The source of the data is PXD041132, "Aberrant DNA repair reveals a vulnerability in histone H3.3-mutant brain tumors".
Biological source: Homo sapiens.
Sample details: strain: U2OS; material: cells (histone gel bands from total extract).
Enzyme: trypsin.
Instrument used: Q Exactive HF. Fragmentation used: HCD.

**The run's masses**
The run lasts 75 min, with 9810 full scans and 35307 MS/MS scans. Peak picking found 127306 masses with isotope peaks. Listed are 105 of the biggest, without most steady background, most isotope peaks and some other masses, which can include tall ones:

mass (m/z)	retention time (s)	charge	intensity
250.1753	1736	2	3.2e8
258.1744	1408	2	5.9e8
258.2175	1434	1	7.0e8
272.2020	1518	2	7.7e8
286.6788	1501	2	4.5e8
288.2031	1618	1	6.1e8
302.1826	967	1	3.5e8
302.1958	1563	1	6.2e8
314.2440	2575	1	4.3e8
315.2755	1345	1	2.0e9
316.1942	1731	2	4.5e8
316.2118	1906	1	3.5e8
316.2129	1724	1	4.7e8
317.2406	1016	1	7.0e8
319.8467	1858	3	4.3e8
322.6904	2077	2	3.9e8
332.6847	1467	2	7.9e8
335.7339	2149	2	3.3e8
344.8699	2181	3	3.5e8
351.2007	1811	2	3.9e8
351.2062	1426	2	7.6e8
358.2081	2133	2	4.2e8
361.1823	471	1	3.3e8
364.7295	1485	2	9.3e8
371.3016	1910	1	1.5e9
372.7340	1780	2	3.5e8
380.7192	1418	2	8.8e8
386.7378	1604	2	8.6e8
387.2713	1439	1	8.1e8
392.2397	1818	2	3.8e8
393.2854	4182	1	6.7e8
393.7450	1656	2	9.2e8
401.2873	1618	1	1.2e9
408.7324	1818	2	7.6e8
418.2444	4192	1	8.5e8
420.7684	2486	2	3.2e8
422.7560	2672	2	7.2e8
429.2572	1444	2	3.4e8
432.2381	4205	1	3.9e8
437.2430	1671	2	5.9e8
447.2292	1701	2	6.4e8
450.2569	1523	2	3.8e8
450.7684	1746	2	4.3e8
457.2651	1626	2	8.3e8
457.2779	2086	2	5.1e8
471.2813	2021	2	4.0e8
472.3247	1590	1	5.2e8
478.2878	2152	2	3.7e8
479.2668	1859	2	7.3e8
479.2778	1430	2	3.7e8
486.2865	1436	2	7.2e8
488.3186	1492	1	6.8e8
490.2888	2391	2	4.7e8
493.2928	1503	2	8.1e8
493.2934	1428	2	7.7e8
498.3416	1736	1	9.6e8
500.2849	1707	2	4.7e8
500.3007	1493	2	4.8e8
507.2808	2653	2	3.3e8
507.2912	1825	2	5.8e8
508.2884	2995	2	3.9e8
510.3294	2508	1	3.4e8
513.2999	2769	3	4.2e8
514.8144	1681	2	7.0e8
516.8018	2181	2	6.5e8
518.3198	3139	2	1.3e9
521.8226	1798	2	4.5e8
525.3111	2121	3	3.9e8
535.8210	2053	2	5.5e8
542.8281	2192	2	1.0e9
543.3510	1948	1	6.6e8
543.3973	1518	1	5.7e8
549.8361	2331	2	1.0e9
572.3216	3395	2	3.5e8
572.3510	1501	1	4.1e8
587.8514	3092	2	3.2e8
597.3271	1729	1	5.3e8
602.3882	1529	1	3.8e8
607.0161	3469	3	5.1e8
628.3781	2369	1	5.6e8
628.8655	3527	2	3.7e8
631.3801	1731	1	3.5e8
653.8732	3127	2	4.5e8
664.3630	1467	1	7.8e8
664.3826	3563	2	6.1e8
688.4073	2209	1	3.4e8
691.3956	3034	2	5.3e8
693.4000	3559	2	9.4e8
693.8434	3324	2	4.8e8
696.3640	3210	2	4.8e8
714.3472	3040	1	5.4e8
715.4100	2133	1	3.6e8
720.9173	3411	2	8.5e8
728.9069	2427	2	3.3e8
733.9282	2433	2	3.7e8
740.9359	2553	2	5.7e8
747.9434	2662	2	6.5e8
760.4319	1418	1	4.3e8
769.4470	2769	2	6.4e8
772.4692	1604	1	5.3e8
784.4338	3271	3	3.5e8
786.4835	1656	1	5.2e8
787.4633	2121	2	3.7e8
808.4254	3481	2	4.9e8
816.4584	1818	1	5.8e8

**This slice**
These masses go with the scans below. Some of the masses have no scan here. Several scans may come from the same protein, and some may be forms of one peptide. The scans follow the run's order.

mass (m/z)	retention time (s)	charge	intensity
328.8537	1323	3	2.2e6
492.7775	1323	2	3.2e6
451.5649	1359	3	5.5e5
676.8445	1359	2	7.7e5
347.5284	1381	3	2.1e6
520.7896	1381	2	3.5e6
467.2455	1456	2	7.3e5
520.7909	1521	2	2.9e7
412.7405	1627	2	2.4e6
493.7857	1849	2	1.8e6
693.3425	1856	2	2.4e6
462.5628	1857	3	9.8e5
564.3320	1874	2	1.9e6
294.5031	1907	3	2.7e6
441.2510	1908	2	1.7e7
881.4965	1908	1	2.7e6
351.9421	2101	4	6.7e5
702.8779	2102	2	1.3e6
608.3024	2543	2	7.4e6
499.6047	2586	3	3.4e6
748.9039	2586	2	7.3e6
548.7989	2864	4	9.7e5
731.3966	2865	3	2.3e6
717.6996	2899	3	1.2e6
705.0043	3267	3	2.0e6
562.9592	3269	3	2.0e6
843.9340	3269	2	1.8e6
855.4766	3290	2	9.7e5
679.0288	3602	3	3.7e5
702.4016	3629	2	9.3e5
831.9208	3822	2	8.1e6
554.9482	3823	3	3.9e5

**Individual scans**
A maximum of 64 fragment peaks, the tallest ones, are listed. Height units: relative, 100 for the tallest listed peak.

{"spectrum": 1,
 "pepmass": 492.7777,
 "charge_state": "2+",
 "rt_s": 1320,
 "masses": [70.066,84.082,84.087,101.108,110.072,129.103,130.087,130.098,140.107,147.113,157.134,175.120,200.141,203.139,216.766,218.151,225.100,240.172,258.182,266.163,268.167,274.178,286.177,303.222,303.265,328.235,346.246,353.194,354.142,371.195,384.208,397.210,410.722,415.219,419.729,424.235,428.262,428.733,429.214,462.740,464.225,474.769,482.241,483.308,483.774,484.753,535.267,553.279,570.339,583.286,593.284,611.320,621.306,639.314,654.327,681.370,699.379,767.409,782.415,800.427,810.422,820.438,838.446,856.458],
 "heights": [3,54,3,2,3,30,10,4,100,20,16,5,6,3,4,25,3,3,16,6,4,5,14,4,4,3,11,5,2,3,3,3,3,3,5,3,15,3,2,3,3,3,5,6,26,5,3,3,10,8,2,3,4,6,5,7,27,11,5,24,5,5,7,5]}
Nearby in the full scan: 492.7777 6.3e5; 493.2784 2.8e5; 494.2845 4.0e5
ID: K[Propionyl]TESHKAK (85%)
Source protein: Histone H2A type 2-C (H2AC20, Q16777)
Fragment annotation: 84.082 is imm. K-NH3 | 129.103 is y1-H2O | 699.379 is y6 | 483.774 is prec-H2O 2+ | 218.151 is y2 | 800.427 is y7 | 147.113 is y1 | 157.134 is a1 | 258.182 is a2 | 286.177 is b2 | 767.409 is b6 | 346.246 is y3 | 570.339 is y5 | 130.087 is y1-NH3 | 838.446 is b7 | 681.370 is y6-H2O | 639.314 is b5 | 266.163 is HK internal | 200.141 is y2-H2O | 483.308 is y4 | 482.241 is ESHK internal | 419.729 is b7 2+ | 353.194 is SHK internal | 820.438 is b7-H2O | 782.415 is y7-H2O | 268.167 is b2-H2O | 621.306 is b5-H2O | 225.100 is SH internal | 415.219 is b3 | 384.208 is b6 2+ | 110.072 is imm. H | 611.320 is a5 | 397.210 is b3-H2O | 410.722 is b7-H2O 2+ | 424.235 is SHKA internal | 328.235 is y3-H2O | 354.142 is ESH internal | 101.108 is imm. K

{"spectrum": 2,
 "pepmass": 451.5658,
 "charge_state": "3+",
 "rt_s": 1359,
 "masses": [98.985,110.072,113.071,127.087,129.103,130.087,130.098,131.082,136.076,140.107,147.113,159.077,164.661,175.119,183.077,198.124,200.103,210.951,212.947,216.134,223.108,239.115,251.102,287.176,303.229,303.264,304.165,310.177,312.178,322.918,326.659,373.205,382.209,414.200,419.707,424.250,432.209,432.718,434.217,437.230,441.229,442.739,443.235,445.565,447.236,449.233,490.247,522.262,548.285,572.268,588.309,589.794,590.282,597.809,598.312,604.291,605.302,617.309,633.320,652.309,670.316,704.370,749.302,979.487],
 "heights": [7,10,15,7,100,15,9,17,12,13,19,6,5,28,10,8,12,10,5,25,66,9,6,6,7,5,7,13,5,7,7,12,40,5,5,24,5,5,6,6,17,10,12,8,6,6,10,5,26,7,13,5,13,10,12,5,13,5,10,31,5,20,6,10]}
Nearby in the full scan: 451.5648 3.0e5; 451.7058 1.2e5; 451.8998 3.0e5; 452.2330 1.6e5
ID: GTSKTDSKTHYK (99%)
Source protein: Serine/arginine-rich splicing factor 10 (SRSF10, O75494)
Fragment annotation: 129.103 is y1-H2O | 382.209 is y6 2+ | 548.285 is y4 | 147.113 is y1 | 131.082 is a2 | 130.087 is y1-NH3 | 590.282 is b6 | 310.177 is y2 | 373.205 is y6-H2O 2+ | 136.076 is imm. Y | 598.312 is y10 2+ iso1 | 597.809 is y10 2+ | 979.487 is y8 | 110.072 is imm. H | 490.247 is y8 2+ | 445.565 is prec-H2O 3+ | 572.268 is b6-H2O | 159.077 is b2 | 447.236 is y3 | 432.209 is SKTD internal | 522.262 is b10 2+

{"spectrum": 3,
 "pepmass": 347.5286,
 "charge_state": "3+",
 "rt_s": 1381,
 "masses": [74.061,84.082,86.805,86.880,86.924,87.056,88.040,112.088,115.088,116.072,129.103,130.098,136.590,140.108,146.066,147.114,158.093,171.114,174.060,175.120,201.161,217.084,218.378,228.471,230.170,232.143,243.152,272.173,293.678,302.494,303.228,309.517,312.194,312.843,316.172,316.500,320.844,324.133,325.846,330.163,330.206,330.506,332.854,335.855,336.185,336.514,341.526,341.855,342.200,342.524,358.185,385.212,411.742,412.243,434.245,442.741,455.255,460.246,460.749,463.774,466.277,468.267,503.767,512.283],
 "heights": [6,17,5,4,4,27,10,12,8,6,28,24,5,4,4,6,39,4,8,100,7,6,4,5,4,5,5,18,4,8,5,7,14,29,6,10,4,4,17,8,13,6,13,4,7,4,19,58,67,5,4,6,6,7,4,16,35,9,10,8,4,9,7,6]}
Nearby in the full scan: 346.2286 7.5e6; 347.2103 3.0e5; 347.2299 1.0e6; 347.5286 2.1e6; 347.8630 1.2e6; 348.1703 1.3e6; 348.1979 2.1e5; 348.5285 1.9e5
ID: NSRPTGRPR (98%)
Source protein: Serine/arginine-rich splicing factor 10 (SRSF10, O75494)
Fragment annotation: 175.120 is y1 | 342.200 is y6 2+ | 341.855 is prec-NH3 3+ | 158.093 is y1-NH3 | 455.255 is y8-NH3 2+ | 87.056 is a1 | 341.526 is prec-H2O 3+ | 272.173 is y2 | 112.088 is imm. R-NH3 | 468.267 is y4-NH3 | 463.774 is y8 2+ | 309.517 is y8 3+ | 411.742 is y7-NH3 2+ | 74.061 is imm. T | 385.212 is b7 2+ | 136.590 is y2 2+ | 228.471 is y6 3+ | 243.152 is y4 2+ | 293.678 is y5 2+ | 358.185 is b3

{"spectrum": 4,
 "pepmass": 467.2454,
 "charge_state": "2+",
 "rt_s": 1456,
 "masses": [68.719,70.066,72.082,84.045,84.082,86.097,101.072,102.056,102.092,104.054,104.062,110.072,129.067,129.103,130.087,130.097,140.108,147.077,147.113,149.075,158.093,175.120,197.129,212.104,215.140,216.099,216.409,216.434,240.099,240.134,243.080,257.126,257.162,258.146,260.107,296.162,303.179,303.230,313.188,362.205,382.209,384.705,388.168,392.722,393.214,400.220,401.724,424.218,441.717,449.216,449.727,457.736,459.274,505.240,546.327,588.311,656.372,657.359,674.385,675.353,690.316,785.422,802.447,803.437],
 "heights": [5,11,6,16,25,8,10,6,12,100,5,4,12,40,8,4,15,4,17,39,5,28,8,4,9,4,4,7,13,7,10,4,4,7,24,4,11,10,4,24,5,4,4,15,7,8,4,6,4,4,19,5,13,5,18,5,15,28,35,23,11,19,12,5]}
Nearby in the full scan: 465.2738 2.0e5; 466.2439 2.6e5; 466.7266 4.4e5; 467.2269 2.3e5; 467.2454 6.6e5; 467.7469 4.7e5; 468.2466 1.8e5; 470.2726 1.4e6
ID: MQQK[Propionyl]SQK (90%)
Source protein: Calcyclin-binding protein (CACYBP, Q9HB71)
Fragment annotation: 104.054 is imm. M | 129.103 is y1-H2O | 674.385 is y5 | 657.359 is y5-NH3 | 84.082 is imm. K-NH3 | 260.107 is b2 | 362.205 is y3 | 785.422 is y6-NH3 | 546.327 is y4 | 147.113 is y1 | 84.045 is imm. Q-NH3 | 656.372 is y5-H2O | 392.722 is y6-H2O 2+ | 802.447 is y6 | 243.080 is b2-NH3 | 101.072 is imm. Q | 400.220 is QK[Propionyl]S internal | 130.087 is y1-NH3 | 393.214 is y6-NH3 2+ | 258.146 is y2-NH3 | 382.209 is QK[Propionyl]S-H2O internal | 401.724 is y6 2+ | 388.168 is b3 | 257.126 is QQ internal | 257.162 is y2-H2O | 313.188 is QK[Propionyl] internal | 216.099 is SQ internal

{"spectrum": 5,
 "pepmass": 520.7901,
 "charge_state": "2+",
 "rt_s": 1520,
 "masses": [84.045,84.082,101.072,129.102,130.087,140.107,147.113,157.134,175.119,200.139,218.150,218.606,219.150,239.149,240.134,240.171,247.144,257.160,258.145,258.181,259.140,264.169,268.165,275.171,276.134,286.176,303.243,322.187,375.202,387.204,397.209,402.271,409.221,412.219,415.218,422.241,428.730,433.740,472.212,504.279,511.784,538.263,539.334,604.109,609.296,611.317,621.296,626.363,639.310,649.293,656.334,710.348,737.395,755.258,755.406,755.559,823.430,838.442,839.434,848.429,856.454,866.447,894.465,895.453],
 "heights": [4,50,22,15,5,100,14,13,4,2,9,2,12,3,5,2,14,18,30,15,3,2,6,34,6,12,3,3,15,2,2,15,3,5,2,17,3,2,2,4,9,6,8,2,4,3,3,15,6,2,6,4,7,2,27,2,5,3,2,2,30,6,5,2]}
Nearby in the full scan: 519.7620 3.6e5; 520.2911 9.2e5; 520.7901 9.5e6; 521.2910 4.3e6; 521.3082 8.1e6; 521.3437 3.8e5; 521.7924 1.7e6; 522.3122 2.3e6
Relative to scan 1, the neutral mass is about 56.02 Da heavier. The peaks in common include that scan's b2, b3, b5, y1 and y2. Moved by the same mass, divided by the ion's charge: scan 1's b6 to 823.430, b6 2+ to 412.219, b7 to 894.465, y3 to 402.271, y4 to 539.334.
ID: K[Propionyl]TESHK[Propionyl]AK (80%); [Propionyl]-KTESHK[Propionyl]AK (10%)
Positional isomers that this scan does not fully resolve.
Source protein: Histone H2A type 2-C (H2AC20, Q16777)
Fragment annotation (best match): 84.082 is imm. K-NH3 | 856.454 is y7 | 755.406 is y6 | 129.102 is y1-H2O | 258.181 is a2 | 626.363 is y5 | 402.271 is y3 | 147.113 is y1 | 157.134 is a1 | 286.176 is b2 | 218.150 is y2 | 511.784 is prec-H2O 2+ | 539.334 is y4 | 737.395 is y6-H2O | 639.310 is b5 | 538.263 is ESHK[Propionyl] internal | 268.165 is b2-H2O | 823.430 is b6 | 130.087 is y1-NH3 | 894.465 is b7 | 412.219 is b6 2+ | 84.045 is imm. E-H2O | 621.296 is b5-H2O | 838.442 is y7-H2O | 428.730 is y7 2+ | 409.221 is SHK[Propionyl] internal | 611.317 is a5 | 415.218 is b3 | 200.139 is y2-H2O | 397.209 is b3-H2O

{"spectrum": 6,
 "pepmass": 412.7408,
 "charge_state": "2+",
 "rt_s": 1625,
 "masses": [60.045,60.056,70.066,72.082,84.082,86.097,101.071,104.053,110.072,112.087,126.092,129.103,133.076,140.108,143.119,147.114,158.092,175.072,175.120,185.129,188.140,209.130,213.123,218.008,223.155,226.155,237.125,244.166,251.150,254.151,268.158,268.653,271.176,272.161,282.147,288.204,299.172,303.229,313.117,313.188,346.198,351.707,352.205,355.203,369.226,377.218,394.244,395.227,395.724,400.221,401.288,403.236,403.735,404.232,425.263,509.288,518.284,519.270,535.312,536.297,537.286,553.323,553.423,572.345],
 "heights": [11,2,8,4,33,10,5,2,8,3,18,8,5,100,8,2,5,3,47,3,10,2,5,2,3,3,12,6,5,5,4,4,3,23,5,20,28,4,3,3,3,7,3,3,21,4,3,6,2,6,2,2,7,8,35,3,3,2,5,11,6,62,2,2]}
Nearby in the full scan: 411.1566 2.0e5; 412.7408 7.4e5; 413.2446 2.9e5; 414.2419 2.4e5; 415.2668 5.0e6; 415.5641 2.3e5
ID: K[Propionyl]SGAHLR (70%); [Propionyl]-KSGAHLR (15%)
Positional isomers that this scan does not fully resolve.
Source protein: Cartilage acidic protein 1 (CRTAC1, Q9NQ79)
Fragment annotation (best match): 553.323 is y5 | 175.120 is y1 | 425.263 is y3 | 272.161 is b2 | 288.204 is y2 | 536.297 is y5-NH3 | 60.045 is imm. S | 86.097 is imm. L/I | 404.232 is prec-NH3 2+ | 110.072 is imm. H | 403.735 is prec-H2O 2+ | 537.286 is b5 | 400.221 is b4 | 244.166 is a2 | 254.151 is b2-H2O | 158.092 is y1-NH3 | 251.150 is HL internal | 268.653 is y5-NH3 2+ | 223.155 is HL-CO internal | 271.176 is y2-NH3 | 112.087 is imm. R-NH3 | 509.288 is a5 | 519.270 is b5-H2O

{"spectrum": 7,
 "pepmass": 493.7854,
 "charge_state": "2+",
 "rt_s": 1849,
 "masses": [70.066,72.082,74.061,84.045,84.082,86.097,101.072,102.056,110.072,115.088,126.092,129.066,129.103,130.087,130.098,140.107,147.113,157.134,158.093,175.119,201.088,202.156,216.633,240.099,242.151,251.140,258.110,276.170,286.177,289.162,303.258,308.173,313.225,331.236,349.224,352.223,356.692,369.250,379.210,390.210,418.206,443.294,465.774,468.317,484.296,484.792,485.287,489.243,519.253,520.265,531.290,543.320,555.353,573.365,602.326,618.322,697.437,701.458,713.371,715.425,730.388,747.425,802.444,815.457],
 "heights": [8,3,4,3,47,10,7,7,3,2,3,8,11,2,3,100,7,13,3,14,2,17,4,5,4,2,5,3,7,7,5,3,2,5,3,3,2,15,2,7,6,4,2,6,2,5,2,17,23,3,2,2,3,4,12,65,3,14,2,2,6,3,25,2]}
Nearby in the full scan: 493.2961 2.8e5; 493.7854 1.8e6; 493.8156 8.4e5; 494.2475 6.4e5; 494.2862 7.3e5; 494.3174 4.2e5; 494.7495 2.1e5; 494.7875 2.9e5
ID: K[Propionyl]K[Propionyl]VENTR (90%)
Source protein: Calcyclin-binding protein (CACYBP, Q9HB71)
Fragment annotation: 618.322 is y5 | 802.444 is y6 | 519.253 is y4 | 369.250 is b2 | 175.119 is y1 | 157.134 is a1 | 102.056 is imm. E | 390.210 is y3 | 468.317 is b3 | 74.061 is imm. T | 84.045 is imm. E-H2O | 72.082 is imm. V | 276.170 is y2 | 352.223 is b2-NH3 | 158.093 is y1-NH3

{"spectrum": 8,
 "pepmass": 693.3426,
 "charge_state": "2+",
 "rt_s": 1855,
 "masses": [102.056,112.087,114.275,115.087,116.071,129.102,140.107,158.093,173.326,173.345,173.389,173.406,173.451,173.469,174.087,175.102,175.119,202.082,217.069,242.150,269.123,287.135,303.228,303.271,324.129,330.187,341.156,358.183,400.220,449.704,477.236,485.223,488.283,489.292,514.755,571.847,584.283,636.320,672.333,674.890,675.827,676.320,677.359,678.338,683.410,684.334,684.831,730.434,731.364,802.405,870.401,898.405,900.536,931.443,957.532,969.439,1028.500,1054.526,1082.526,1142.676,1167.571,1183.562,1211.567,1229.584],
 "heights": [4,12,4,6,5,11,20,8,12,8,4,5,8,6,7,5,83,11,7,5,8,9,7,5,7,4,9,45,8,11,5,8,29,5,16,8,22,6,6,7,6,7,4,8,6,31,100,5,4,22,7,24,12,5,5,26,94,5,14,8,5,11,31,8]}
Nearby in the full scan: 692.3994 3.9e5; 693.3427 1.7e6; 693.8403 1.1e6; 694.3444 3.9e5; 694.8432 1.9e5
ID: NSRPEANEALER (99%)
Source protein: Chloride intracellular channel protein 4 (CLIC4, Q9Y696)
Fragment annotation: 684.831 is prec-NH3 2+ | 1028.500 is y9 | 175.119 is y1 | 358.183 is b3 | 1211.567 is b11 | 684.334 is prec-H2O 2+ | 488.283 is y4 | 969.439 is b9 | 898.405 is b8 | 802.405 is y7 | 584.283 is b5 | 514.755 is y9 2+ | 1082.526 is b10 | 112.087 is imm. R-NH3 | 202.082 is b2 | 449.704 is b8 2+ | 341.156 is b3-NH3 | 287.135 is y2-NH3 | 485.223 is b9 2+ | 158.093 is y1-NH3 | 400.220 is y3-NH3 | 870.401 is a8 | 174.087 is a2 | 636.320 is y11 2+ | 1054.526 is a10 | 931.443 is y8 | 1167.571 is y10-NH3 | 731.364 is y6 | 330.187 is a3 | 102.056 is imm. E

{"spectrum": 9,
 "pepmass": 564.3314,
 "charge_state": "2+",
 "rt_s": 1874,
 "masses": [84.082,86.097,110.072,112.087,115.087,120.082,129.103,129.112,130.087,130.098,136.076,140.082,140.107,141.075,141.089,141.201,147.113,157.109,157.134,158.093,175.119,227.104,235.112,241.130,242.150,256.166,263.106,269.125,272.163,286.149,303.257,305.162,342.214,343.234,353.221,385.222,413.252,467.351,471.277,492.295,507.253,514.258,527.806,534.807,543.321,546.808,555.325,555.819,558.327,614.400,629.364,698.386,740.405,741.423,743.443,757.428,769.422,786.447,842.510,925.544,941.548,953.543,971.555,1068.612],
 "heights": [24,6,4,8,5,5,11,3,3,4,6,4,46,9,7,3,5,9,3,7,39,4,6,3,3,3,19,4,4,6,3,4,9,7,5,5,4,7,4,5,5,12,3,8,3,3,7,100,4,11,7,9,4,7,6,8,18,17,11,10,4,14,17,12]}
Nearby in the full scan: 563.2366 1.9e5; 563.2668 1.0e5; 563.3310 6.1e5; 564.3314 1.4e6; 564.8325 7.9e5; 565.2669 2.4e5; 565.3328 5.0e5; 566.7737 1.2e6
ID: RVEK[Propionyl]EALAR (80%); REVK[Propionyl]EALAR (5%)
The order of two neighbouring residues is in doubt.
Source protein: E3 ubiquitin-protein ligase TRIM56 (TRIM56, Q9BRZ2), if the peptide is right
Fragment annotation (best match): 555.819 is prec-NH3 2+ | 175.119 is y1 | 769.422 is b6 | 971.555 is y8 | 953.543 is b8 | 925.544 is a8 | 157.109 is y1-H2O | 342.214 is y3-NH3 | 698.386 is b5 | 112.087 is imm. R-NH3 | 158.093 is y1-NH3 | 555.325 is prec-H2O 2+ | 741.423 is a6 | 743.443 is y6 | 86.097 is imm. L/I | 385.222 is b3 | 413.252 is y4-NH3 | 256.166 is ALA internal | 129.112 is a1

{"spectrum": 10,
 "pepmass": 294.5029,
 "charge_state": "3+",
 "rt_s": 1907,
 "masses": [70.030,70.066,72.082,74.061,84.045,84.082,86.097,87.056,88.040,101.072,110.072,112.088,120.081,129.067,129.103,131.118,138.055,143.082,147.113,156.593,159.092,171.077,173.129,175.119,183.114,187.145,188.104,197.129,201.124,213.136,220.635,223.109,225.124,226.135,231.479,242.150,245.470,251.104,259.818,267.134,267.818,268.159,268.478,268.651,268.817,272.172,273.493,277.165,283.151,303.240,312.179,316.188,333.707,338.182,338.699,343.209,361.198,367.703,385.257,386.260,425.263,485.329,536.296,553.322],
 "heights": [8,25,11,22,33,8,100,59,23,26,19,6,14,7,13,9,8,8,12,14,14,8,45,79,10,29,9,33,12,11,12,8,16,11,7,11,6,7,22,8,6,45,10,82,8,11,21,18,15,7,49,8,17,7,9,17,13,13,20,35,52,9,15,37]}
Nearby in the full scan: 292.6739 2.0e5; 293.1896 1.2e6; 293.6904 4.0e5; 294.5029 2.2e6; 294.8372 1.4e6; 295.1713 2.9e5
ID: NTLQLHR (99%)
Source protein: Large ribosomal subunit protein eL15 (RPL15, P61313)
Fragment annotation: 86.097 is imm. L/I | 268.651 is y4-NH3 2+ | 175.119 is y1 | 87.056 is a1 | 425.263 is y3 | 312.179 is y2 | 553.322 is y4 | 84.045 is imm. Q-NH3 | 101.072 is imm. Q | 74.061 is imm. T | 110.072 is imm. H | 277.165 is y4 2+ | 333.707 is y5 2+ | 536.296 is y4-NH3 | 156.593 is y2 2+ | 242.150 is LQ internal | 213.136 is y3 2+ | 188.104 is a2 | 112.088 is imm. R-NH3

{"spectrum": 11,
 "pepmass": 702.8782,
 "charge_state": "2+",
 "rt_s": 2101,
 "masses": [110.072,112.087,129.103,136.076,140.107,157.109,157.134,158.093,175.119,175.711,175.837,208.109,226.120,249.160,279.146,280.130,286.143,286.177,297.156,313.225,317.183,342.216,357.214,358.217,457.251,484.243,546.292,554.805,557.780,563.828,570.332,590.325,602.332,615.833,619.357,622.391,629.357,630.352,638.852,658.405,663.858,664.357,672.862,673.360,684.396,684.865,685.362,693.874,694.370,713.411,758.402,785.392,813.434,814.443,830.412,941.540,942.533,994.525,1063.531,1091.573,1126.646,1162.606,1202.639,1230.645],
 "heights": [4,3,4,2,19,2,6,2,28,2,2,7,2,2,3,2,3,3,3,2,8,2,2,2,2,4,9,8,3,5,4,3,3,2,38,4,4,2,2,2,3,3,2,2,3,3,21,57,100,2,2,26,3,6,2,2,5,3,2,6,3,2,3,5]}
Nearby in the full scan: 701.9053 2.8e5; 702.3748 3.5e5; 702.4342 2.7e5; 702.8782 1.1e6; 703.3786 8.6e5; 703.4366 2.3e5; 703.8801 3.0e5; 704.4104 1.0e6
ID: QPAPPREAHFVR (85%)
Source protein: Large ribosomal subunit protein eL21 (RPL21, P46778)
Fragment annotation: 694.370 is prec-NH3 2+ | 693.874 is prec-H2O 2+ | 175.119 is y1 | 546.292 is y9-NH3 2+ | 554.805 is y9 2+ | 208.109 is b2-H2O | 1091.573 is y9-NH3 | 1230.645 is b11 | 629.357 is y5 | 484.243 is b9-NH3 2+ | 110.072 is imm. H | 590.325 is y10 2+ | 297.156 is b3 | 994.525 is y8-NH3 | 557.780 is b10-NH3 2+ | 279.146 is b3-H2O | 112.087 is imm. R-NH3 | 158.093 is y1-NH3 | 638.852 is y11 2+ | 226.120 is b2 | 1162.606 is y10-NH3 | 758.402 is y6 | 157.109 is y1-H2O | 615.833 is b11 2+ | 830.412 is b8-NH3 | 280.130 is b3-NH3

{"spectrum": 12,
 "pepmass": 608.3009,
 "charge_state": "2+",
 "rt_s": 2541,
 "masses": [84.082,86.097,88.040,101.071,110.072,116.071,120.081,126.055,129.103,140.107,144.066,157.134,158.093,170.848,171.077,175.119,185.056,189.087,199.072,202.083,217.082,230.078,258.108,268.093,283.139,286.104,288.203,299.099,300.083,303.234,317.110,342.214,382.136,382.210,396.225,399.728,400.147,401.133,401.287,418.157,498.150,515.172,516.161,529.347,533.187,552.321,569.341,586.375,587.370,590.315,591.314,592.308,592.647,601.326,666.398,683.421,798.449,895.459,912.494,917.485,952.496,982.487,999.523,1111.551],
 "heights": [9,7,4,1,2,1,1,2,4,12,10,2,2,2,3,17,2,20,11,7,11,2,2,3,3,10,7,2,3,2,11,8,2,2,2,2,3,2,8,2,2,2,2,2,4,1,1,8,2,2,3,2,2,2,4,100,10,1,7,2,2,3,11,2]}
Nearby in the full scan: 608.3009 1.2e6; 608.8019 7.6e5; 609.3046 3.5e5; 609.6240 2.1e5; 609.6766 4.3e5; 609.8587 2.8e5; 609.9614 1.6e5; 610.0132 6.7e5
ID: DTSNDPGQLLR (99%)
Source protein: Ubiquitin thioesterase otulin (OTULIN, Q96BN8)
Fragment annotation: 683.421 is y6 | 189.087 is a2 | 175.119 is y1 | 317.110 is SND internal | 999.523 is y9 | 199.072 is b2-H2O | 217.082 is b2 | 286.104 is b3-H2O | 798.449 is y7 | 401.287 is y3 | 342.214 is y6 2+ | 202.083 is SN internal | 288.203 is y2 | 912.494 is y8 | 86.097 is imm. L/I | 533.187 is b5 | 666.398 is y6-NH3 | 88.040 is a1 | 283.139 is PGQ internal | 400.147 is b4-H2O | 515.172 is b5-H2O | 230.078 is ND internal | 529.347 is y4 | 516.161 is b5-NH3 | 418.157 is b4 | 158.093 is y1-NH3 | 299.099 is SND-H2O internal | 399.728 is y7 2+ | 396.225 is PGQL internal | 401.133 is b4-NH3 | 569.341 is y5-NH3 | 895.459 is y8-NH3 | 101.071 is imm. Q

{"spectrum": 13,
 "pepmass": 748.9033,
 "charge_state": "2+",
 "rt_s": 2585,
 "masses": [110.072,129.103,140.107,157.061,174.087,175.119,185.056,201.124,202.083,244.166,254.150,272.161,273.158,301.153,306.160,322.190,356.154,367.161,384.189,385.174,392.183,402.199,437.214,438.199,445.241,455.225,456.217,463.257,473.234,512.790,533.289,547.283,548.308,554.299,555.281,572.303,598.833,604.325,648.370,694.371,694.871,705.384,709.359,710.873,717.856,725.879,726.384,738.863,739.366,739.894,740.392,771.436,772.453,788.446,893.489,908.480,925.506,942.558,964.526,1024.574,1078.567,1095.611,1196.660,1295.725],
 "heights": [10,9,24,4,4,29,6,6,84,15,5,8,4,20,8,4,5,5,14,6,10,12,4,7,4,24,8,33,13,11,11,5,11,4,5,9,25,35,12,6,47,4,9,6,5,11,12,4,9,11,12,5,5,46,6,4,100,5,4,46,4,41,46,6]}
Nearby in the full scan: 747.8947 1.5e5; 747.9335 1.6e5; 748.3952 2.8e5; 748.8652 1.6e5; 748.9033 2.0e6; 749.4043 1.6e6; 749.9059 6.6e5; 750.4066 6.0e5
ID: SNVTAVHK[Propionyl]ANIMR (90%)
Source protein: Isocitrate dehydrogenase [NAD] subunit alpha, mitochondrial (IDH3A, P50213)
Fragment annotation: 925.506 is y7 | 202.083 is b2 | 1196.660 is y10 | 788.446 is y6 | 1024.574 is y8 | 1095.611 is y9 | 604.325 is y5 | 463.257 is y7 2+ | 175.119 is y1 | 598.833 is y10 2+ | 455.225 is b5-H2O | 301.153 is b3 | 384.189 is b4-H2O | 473.234 is b5 | 740.392 is prec-NH3 2+ | 648.370 is y11 2+ | 402.199 is b4 | 548.308 is y9 2+ | 512.790 is y8 2+ | 739.894 is prec-H2O 2+ | 533.289 is y4 | 110.072 is imm. H | 709.359 is b7 | 572.303 is b6 | 306.160 is y2 | 272.161 is VTA internal | 185.056 is b2-NH3 | 1295.725 is y11 | 893.489 is b8 | 385.174 is b4-NH3 | 201.124 is VT internal | 555.281 is b6-NH3 | 254.150 is VTA-H2O internal | 964.526 is b9 | 1078.567 is b10 | 554.299 is b6-H2O | 322.190 is HK[Propionyl] internal | 174.087 is a2 | 445.241 is a5 | 908.480 is y7-NH3 | 705.384 is y12 2+ | 273.158 is a3

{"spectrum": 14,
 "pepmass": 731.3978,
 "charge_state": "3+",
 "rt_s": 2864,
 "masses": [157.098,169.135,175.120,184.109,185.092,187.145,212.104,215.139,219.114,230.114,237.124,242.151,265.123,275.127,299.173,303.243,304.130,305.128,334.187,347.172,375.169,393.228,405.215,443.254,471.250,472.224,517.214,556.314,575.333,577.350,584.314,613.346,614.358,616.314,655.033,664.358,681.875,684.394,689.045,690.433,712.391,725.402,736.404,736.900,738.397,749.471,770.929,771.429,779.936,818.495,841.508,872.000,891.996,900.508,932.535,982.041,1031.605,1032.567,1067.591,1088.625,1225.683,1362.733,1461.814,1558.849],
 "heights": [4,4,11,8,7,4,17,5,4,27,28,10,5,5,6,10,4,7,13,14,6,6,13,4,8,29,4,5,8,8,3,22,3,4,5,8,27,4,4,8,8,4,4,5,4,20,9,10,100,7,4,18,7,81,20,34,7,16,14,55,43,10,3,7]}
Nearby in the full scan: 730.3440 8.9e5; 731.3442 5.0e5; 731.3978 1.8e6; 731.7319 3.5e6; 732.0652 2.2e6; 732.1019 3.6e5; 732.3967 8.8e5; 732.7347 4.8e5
ID: GATYGK[Propionyl]PVHHGVNQLK[Propionyl]FAR (90%)
Source protein: Large ribosomal subunit protein eL15 (RPL15, P61313)
Fragment annotation: 779.936 is y13 2+ | 900.508 is y15 2+ | 1088.625 is y9 | 1225.683 is y10 | 982.041 is y16 2+ | 681.875 is y11 2+ | 230.114 is b3 | 613.346 is y10 2+ | 932.535 is y7 | 872.000 is y14 2+ | 212.104 is b3-H2O | 1032.567 is y17 2+ | 405.215 is YGK[Propionyl] internal | 334.187 is PVH internal | 175.120 is y1 | 771.429 is y13-NH3 2+ | 1362.733 is y11 | 242.151 is GK[Propionyl] internal | 577.350 is y4 | 690.433 is y5 | 471.250 is PVHH internal | 712.391 is y18 3+ | 891.996 is y15-NH3 2+ | 1031.605 is y8 | 818.495 is y6 | 393.228 is y3 | 375.169 is b4-H2O | 275.127 is HH internal | 655.033 is y16 3+ | 219.114 is FA internal | 616.314 is b6-H2O | 725.402 is prec-H2O 3+ | 157.098 is GV internal | 1461.814 is y12

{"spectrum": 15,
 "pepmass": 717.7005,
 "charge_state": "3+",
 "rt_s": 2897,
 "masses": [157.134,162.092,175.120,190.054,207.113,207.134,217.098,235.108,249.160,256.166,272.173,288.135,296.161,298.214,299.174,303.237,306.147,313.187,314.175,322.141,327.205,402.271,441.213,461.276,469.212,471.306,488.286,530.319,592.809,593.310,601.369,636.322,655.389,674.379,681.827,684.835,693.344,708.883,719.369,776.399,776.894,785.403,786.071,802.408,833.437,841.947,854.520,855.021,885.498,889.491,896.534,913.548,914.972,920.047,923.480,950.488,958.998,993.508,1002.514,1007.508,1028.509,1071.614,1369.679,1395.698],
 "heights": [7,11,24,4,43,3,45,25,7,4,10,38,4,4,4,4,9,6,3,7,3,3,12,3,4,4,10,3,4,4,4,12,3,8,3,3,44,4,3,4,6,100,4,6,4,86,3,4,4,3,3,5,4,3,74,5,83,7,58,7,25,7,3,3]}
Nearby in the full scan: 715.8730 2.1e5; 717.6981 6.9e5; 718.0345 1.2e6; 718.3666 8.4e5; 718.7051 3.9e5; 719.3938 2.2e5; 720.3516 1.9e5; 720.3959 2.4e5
Against scan 8, this peptide measures about 765.41 Da heavier. Shared peaks include scan 8's y1, y4, y7, y9 and y11 2+.
ID: FSAYIK[Propionyl]NSRPEANEALER (90%)
Source protein: Chloride intracellular channel protein 4 (CLIC4, Q9Y696)
Fragment annotation: 785.403 is y13 2+ | 841.947 is y14 2+ | 958.998 is y16 2+ | 923.480 is y15 2+ | 1002.514 is y17 2+ | 217.098 is b2-H2O | 693.344 is y12 2+ | 207.113 is a2 | 288.135 is b3-H2O | 1028.509 is y9 | 235.108 is b2 | 175.120 is y1 | 636.322 is y11 2+ | 441.213 is a4 | 488.286 is y4 | 306.147 is b3 | 322.141 is SAY internal | 993.508 is y17-H2O 2+ | 776.894 is y13-NH3 2+ | 802.408 is y7 | 950.488 is y16-NH3 2+ | 833.437 is y14-NH3 2+ | 299.174 is K[Propionyl]N internal | 298.214 is IK[Propionyl] internal | 593.310 is y10 2+ iso1 | 469.212 is b4 | 776.399 is y13-H2O 2+ | 914.972 is y15-NH3 2+ | 592.809 is y10 2+ | 684.835 is y12-NH3 2+ | 461.276 is YIK[Propionyl] internal

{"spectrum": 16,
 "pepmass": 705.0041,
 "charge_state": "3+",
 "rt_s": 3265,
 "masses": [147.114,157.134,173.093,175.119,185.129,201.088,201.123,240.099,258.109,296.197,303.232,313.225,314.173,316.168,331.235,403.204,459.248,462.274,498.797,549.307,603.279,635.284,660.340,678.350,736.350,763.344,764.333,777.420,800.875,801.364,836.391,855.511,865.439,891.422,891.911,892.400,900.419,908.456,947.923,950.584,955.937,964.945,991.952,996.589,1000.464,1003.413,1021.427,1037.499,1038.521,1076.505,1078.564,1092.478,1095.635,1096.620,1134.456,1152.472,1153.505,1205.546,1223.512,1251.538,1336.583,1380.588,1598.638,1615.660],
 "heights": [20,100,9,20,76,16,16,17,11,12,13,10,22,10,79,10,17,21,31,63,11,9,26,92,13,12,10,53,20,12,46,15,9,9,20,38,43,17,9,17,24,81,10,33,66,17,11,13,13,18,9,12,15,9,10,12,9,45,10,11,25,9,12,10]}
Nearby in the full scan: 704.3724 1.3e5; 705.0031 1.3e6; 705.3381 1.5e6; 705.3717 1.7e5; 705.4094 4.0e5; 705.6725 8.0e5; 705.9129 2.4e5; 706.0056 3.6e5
ID: LAEQAERYDEMVESMK[Propionyl]K (80%); LAEQAERYDEMVESMKK[Propionyl] (5%)
Positional isomers that this scan does not fully resolve.
Source protein: 14-3-3 protein epsilon (YWHAE, P62258)
Fragment annotation (best match): 157.134 is a2 | 678.350 is y5 | 964.945 is y15 2+ | 331.235 is y2 | 185.129 is b2 | 1000.464 is y16 2+ | 549.307 is y4 | 777.420 is y6 | 836.391 is y13 2+ | 1205.546 is b10 | 900.419 is y14 2+ | 660.340 is y5-H2O | 1336.583 is b11 | 955.937 is y15-H2O 2+ | 314.173 is b3 | 462.274 is y3 | 147.114 is y1 | 891.911 is y14-NH3 2+ | 800.875 is y12 2+ | 1076.505 is b9 | 908.456 is y7 | 240.099 is EQ-H2O internal | 201.088 is AE internal | 736.350 is y11 2+ | 1037.499 is y8 | 603.279 is b10 2+ | 258.109 is EQ internal | 313.225 is y2-H2O | 991.952 is y16-NH3 2+ | 316.168 is MK[Propionyl] internal | 403.204 is SMK[Propionyl] internal | 891.422 is y7-NH3 | 173.093 is AE-CO internal

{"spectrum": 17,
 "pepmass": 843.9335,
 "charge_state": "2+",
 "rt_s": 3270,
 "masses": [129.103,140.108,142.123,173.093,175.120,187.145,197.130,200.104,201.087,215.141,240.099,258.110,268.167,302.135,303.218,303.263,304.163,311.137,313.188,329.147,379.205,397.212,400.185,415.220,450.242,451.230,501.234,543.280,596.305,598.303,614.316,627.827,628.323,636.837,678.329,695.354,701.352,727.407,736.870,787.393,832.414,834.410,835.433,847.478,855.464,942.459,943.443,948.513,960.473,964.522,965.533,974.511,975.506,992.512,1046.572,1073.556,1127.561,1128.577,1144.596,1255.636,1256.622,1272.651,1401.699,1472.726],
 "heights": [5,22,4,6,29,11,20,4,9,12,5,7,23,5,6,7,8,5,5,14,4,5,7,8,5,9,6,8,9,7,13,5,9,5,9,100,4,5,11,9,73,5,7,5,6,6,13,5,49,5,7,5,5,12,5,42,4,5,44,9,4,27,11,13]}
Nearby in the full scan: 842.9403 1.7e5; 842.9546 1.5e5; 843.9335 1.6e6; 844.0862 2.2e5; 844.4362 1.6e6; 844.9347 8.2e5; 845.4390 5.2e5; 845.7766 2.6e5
ID: LTAEQALQHPFFER (99%)
Source protein: Phosphorylase b kinase gamma catalytic chain, liver/testis isoform (PHKG2, P15735)
Fragment annotation: 695.354 is y5 | 832.414 is y6 | 960.473 is y7 | 1144.596 is y9 | 1073.556 is y8 | 175.120 is y1 | 1272.651 is y10 | 268.167 is b3-H2O | 197.130 is b2-H2O | 329.147 is AEQ internal | 614.316 is b6 | 1472.726 is y12 | 943.443 is y7-NH3 | 215.141 is b2 | 992.512 is b9 | 1401.699 is y11 | 736.870 is y12 2+ | 187.145 is a2 | 596.305 is b6-H2O | 787.393 is y13 2+ | 201.087 is AE internal | 628.323 is y10-NH3 2+ | 678.329 is y5-NH3 | 1255.636 is y10-NH3 | 451.230 is y3 | 415.220 is b4 | 304.163 is y2 | 543.280 is b5 | 835.433 is prec-NH3 2+ | 258.110 is EQ internal | 400.185 is AEQA internal | 598.303 is y4 | 942.459 is y7-H2O | 855.464 is b8 | 173.093 is TA internal | 964.522 is a9 | 727.407 is b7 | 397.212 is b4-H2O | 636.837 is y10 2+ | 313.188 is QAL internal | 240.099 is EQ-H2O internal | 975.506 is b9-H2O iso1 | 974.511 is b9-H2O | 627.827 is y10-H2O 2+ | 302.135 is TAE internal | 311.137 is AEQ-H2O internal | 1127.561 is y9-NH3 | 701.352 is y11 2+ | 200.104 is QA internal

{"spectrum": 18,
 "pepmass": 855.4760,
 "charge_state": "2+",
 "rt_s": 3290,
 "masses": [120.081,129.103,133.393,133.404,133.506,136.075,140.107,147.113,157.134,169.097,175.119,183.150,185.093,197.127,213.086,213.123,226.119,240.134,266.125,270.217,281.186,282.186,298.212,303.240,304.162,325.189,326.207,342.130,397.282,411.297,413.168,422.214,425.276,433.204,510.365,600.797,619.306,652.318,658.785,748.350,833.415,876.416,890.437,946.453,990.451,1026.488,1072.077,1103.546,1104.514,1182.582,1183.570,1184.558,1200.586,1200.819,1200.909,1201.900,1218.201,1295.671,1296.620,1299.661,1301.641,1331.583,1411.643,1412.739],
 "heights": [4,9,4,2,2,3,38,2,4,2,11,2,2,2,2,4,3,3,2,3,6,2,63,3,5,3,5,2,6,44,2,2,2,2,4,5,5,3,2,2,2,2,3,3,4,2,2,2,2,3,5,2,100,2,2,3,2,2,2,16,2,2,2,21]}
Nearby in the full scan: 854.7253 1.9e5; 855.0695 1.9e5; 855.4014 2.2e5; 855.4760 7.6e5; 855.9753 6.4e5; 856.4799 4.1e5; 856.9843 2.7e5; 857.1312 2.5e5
ID: LK[Propionyl]LVPLNQESVEER (90%)
Source protein: Nuclear pore complex protein Nup93 (NUP93, Q8N1F7)
Fragment annotation: 1200.586 is y10 | 298.212 is b2 | 411.297 is b3 | 1412.739 is y12 | 1299.661 is y11 | 175.119 is y1 | 281.186 is b2-NH3 | 397.282 is K[Propionyl]LV internal | 1183.570 is y10-NH3 | 619.306 is y5 | 600.797 is y10 2+ | 304.162 is y2 | 990.451 is y8 | 510.365 is b4 | 270.217 is a2 | 325.189 is PLN internal | 1182.582 is y10-H2O | 433.204 is y3 | 197.127 is VP internal | 748.350 is y6

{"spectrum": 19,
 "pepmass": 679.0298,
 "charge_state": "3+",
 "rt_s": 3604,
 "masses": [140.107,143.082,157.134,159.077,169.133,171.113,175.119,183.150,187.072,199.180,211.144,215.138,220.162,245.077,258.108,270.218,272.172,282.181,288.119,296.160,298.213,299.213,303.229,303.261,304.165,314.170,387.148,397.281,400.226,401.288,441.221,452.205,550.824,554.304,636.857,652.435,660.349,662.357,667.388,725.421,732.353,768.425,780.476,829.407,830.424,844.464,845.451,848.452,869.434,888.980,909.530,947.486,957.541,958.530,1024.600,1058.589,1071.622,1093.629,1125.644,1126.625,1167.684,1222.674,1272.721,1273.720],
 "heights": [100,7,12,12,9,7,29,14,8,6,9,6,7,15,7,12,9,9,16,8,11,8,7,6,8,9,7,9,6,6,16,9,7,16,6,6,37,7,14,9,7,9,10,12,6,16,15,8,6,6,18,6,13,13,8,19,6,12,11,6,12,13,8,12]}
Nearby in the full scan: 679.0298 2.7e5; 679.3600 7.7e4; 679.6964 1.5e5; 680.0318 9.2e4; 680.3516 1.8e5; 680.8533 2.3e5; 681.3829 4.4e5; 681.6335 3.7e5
ID: AADEIEK[Propionyl]EK[Propionyl]ELLIHER (90%)
Source protein: Ubiquitin thioesterase otulin (OTULIN, Q96BN8)
Fragment annotation: 175.119 is y1 | 909.530 is y7 | 441.221 is y3 | 554.304 is y4 | 667.388 is y5 | 1222.674 is y9 | 1093.629 is y8 | 780.476 is y6 | 768.425 is y11 2+ | 304.165 is y2 | 258.108 is b3 | 143.082 is b2 | 387.148 is b4

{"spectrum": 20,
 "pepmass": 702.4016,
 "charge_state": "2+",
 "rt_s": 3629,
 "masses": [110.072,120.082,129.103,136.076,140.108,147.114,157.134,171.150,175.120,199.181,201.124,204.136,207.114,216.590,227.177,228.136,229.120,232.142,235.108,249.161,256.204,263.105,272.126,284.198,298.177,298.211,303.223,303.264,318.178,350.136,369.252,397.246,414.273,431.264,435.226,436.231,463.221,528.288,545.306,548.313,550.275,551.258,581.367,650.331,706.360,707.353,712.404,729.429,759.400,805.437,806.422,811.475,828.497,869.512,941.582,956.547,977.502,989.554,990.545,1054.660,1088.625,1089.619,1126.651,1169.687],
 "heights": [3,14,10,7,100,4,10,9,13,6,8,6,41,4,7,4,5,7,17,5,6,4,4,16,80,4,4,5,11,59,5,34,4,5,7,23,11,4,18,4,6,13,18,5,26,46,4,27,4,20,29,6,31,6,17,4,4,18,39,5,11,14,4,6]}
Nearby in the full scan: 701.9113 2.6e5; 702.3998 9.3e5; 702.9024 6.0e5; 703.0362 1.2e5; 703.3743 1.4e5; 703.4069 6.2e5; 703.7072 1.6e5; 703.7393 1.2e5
ID: SFDLLVK[Propionyl]NLNGK (90%)
Source protein: Calcyclin-binding protein (CACYBP, Q9HB71)
Fragment annotation: 350.136 is b3 | 207.114 is a2 | 828.497 is y7 | 729.429 is y6 | 545.306 is y5 | 941.582 is y8 | 235.108 is b2 | 120.082 is imm. F | 463.221 is b4 | 318.178 is y3 | 129.103 is y1-H2O | 435.226 is a4 | 204.136 is y2 | 1169.687 is y10 | 811.475 is y7-NH3 | 431.264 is y4 | 1054.660 is y9 | 712.404 is y6-NH3 | 147.114 is y1

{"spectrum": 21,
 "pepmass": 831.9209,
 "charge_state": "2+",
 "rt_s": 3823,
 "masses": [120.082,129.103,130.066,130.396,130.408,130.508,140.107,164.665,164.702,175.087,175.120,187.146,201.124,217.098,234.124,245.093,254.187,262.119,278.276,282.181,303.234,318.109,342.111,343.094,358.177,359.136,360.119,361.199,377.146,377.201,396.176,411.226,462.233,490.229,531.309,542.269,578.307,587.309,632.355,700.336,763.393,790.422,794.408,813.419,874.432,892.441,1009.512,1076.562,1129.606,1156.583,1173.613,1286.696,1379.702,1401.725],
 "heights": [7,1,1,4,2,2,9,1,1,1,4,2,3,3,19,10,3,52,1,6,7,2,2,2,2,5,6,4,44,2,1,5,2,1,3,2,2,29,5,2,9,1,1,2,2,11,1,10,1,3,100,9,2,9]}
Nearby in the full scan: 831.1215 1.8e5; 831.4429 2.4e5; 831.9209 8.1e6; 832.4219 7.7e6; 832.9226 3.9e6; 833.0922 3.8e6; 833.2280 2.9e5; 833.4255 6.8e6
ID: NFDIPK[Propionyl]EMTGIWR (90%)
Source protein: Chloride intracellular channel protein 4 (CLIC4, Q9Y696)
Fragment annotation: 1173.613 is y9 | 262.119 is b2 | 377.146 is b3 | 587.309 is y9 2+ | 234.124 is a2 | 892.441 is y7 | 1076.562 is y8 | 245.093 is b2-NH3 | 1401.725 is y11 | 763.393 is y6 | 1286.696 is y10 | 120.082 is imm. F | 360.119 is b3-NH3 | 282.181 is PK[Propionyl] internal | 359.136 is b3-H2O | 411.226 is PK[Propionyl]E internal | 632.355 is y5 | 361.199 is y2 | 175.120 is y1 | 1156.583 is y9-NH3 | 254.187 is PK[Propionyl]-CO internal | 531.309 is y4 | 542.269 is PK[Propionyl]EM internal | 700.336 is PK[Propionyl]EMTG internal | 578.307 is y9-H2O 2+ | 874.432 is y7-H2O | 377.201 is b6-H2O 2+ | 462.233 is a4 | 490.229 is b4

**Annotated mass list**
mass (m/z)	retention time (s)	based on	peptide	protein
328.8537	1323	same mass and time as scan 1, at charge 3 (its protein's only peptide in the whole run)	K[Propionyl]TESHKAK	H2AC20 (rests on one peptide)
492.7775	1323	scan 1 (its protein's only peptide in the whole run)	K[Propionyl]TESHKAK	H2AC20 (rests on one peptide)
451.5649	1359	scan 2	GTSKTDSKTHYK	SRSF10
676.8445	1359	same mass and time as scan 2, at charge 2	GTSKTDSKTHYK	SRSF10
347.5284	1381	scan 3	NSRPTGRPR	SRSF10
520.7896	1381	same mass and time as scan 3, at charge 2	NSRPTGRPR	SRSF10
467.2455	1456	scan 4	MQQK[Propionyl]SQK	CACYBP
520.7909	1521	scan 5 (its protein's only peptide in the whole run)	K[Propionyl]TESHK[Propionyl]AK (site uncertain)	H2AC20 (rests on one peptide)
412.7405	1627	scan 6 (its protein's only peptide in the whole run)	K[Propionyl]SGAHLR (site uncertain)	CRTAC1 (rests on one peptide)
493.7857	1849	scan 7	K[Propionyl]K[Propionyl]VENTR	CACYBP
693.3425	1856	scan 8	NSRPEANEALER	CLIC4
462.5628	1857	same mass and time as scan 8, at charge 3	NSRPEANEALER	CLIC4
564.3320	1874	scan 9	RVEK[Propionyl]EALAR (uncertain)	TRIM56, if the peptide is right
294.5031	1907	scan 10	NTLQLHR	RPL15
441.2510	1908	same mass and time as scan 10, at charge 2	NTLQLHR	RPL15
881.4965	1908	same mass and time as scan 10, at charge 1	NTLQLHR	RPL15
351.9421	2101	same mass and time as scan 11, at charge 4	QPAPPREAHFVR	RPL21
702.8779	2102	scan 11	QPAPPREAHFVR	RPL21
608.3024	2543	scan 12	DTSNDPGQLLR	OTULIN
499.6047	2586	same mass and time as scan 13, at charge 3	SNVTAVHK[Propionyl]ANIMR	IDH3A
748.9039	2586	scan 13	SNVTAVHK[Propionyl]ANIMR	IDH3A
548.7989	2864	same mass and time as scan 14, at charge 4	GATYGK[Propionyl]PVHHGVNQLK[Propionyl]FAR	RPL15
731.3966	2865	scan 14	GATYGK[Propionyl]PVHHGVNQLK[Propionyl]FAR	RPL15
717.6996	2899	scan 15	FSAYIK[Propionyl]NSRPEANEALER	CLIC4
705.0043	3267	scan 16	LAEQAERYDEMVESMK[Propionyl]K (site uncertain)	YWHAE
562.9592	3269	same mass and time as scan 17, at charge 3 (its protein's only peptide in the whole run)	LTAEQALQHPFFER	PHKG2 (rests on one peptide)
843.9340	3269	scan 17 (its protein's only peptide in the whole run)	LTAEQALQHPFFER	PHKG2 (rests on one peptide)
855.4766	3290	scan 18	LK[Propionyl]LVPLNQESVEER	NUP93
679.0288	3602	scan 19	AADEIEK[Propionyl]EK[Propionyl]ELLIHER	OTULIN
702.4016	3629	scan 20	SFDLLVK[Propionyl]NLNGK	CACYBP
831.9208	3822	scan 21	NFDIPK[Propionyl]EMTGIWR	CLIC4
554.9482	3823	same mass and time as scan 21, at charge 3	NFDIPK[Propionyl]EMTGIWR	CLIC4

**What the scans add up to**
- Scans 2 and 3: 2 peptides of Serine/arginine-rich splicing factor 10 (SRSF10, O75494). These scans cover residues 146-154 and 207-218 of its 262 residues.
- Scans 4, 7 and 20: 3 peptides of Calcyclin-binding protein (CACYBP, Q9HB71). These scans cover residues 44-50, 112-123 and 156-162 of its 228 residues.
- Scans 8, 15 and 21: 3 peptides of Chloride intracellular channel protein 4 (CLIC4, Q9Y696). These scans cover residues 125-142 and 207-219 of its 253 residues.
- Scans 10 and 14: 2 peptides of Large ribosomal subunit protein eL15 (RPL15, P61313). These scans cover residues 78-96 and 196-202 of its 204 residues.
- Scans 12 and 19: 2 peptides of Ubiquitin thioesterase otulin (OTULIN, Q96BN8). These scans cover residues 58-73 and 264-274 of its 352 residues.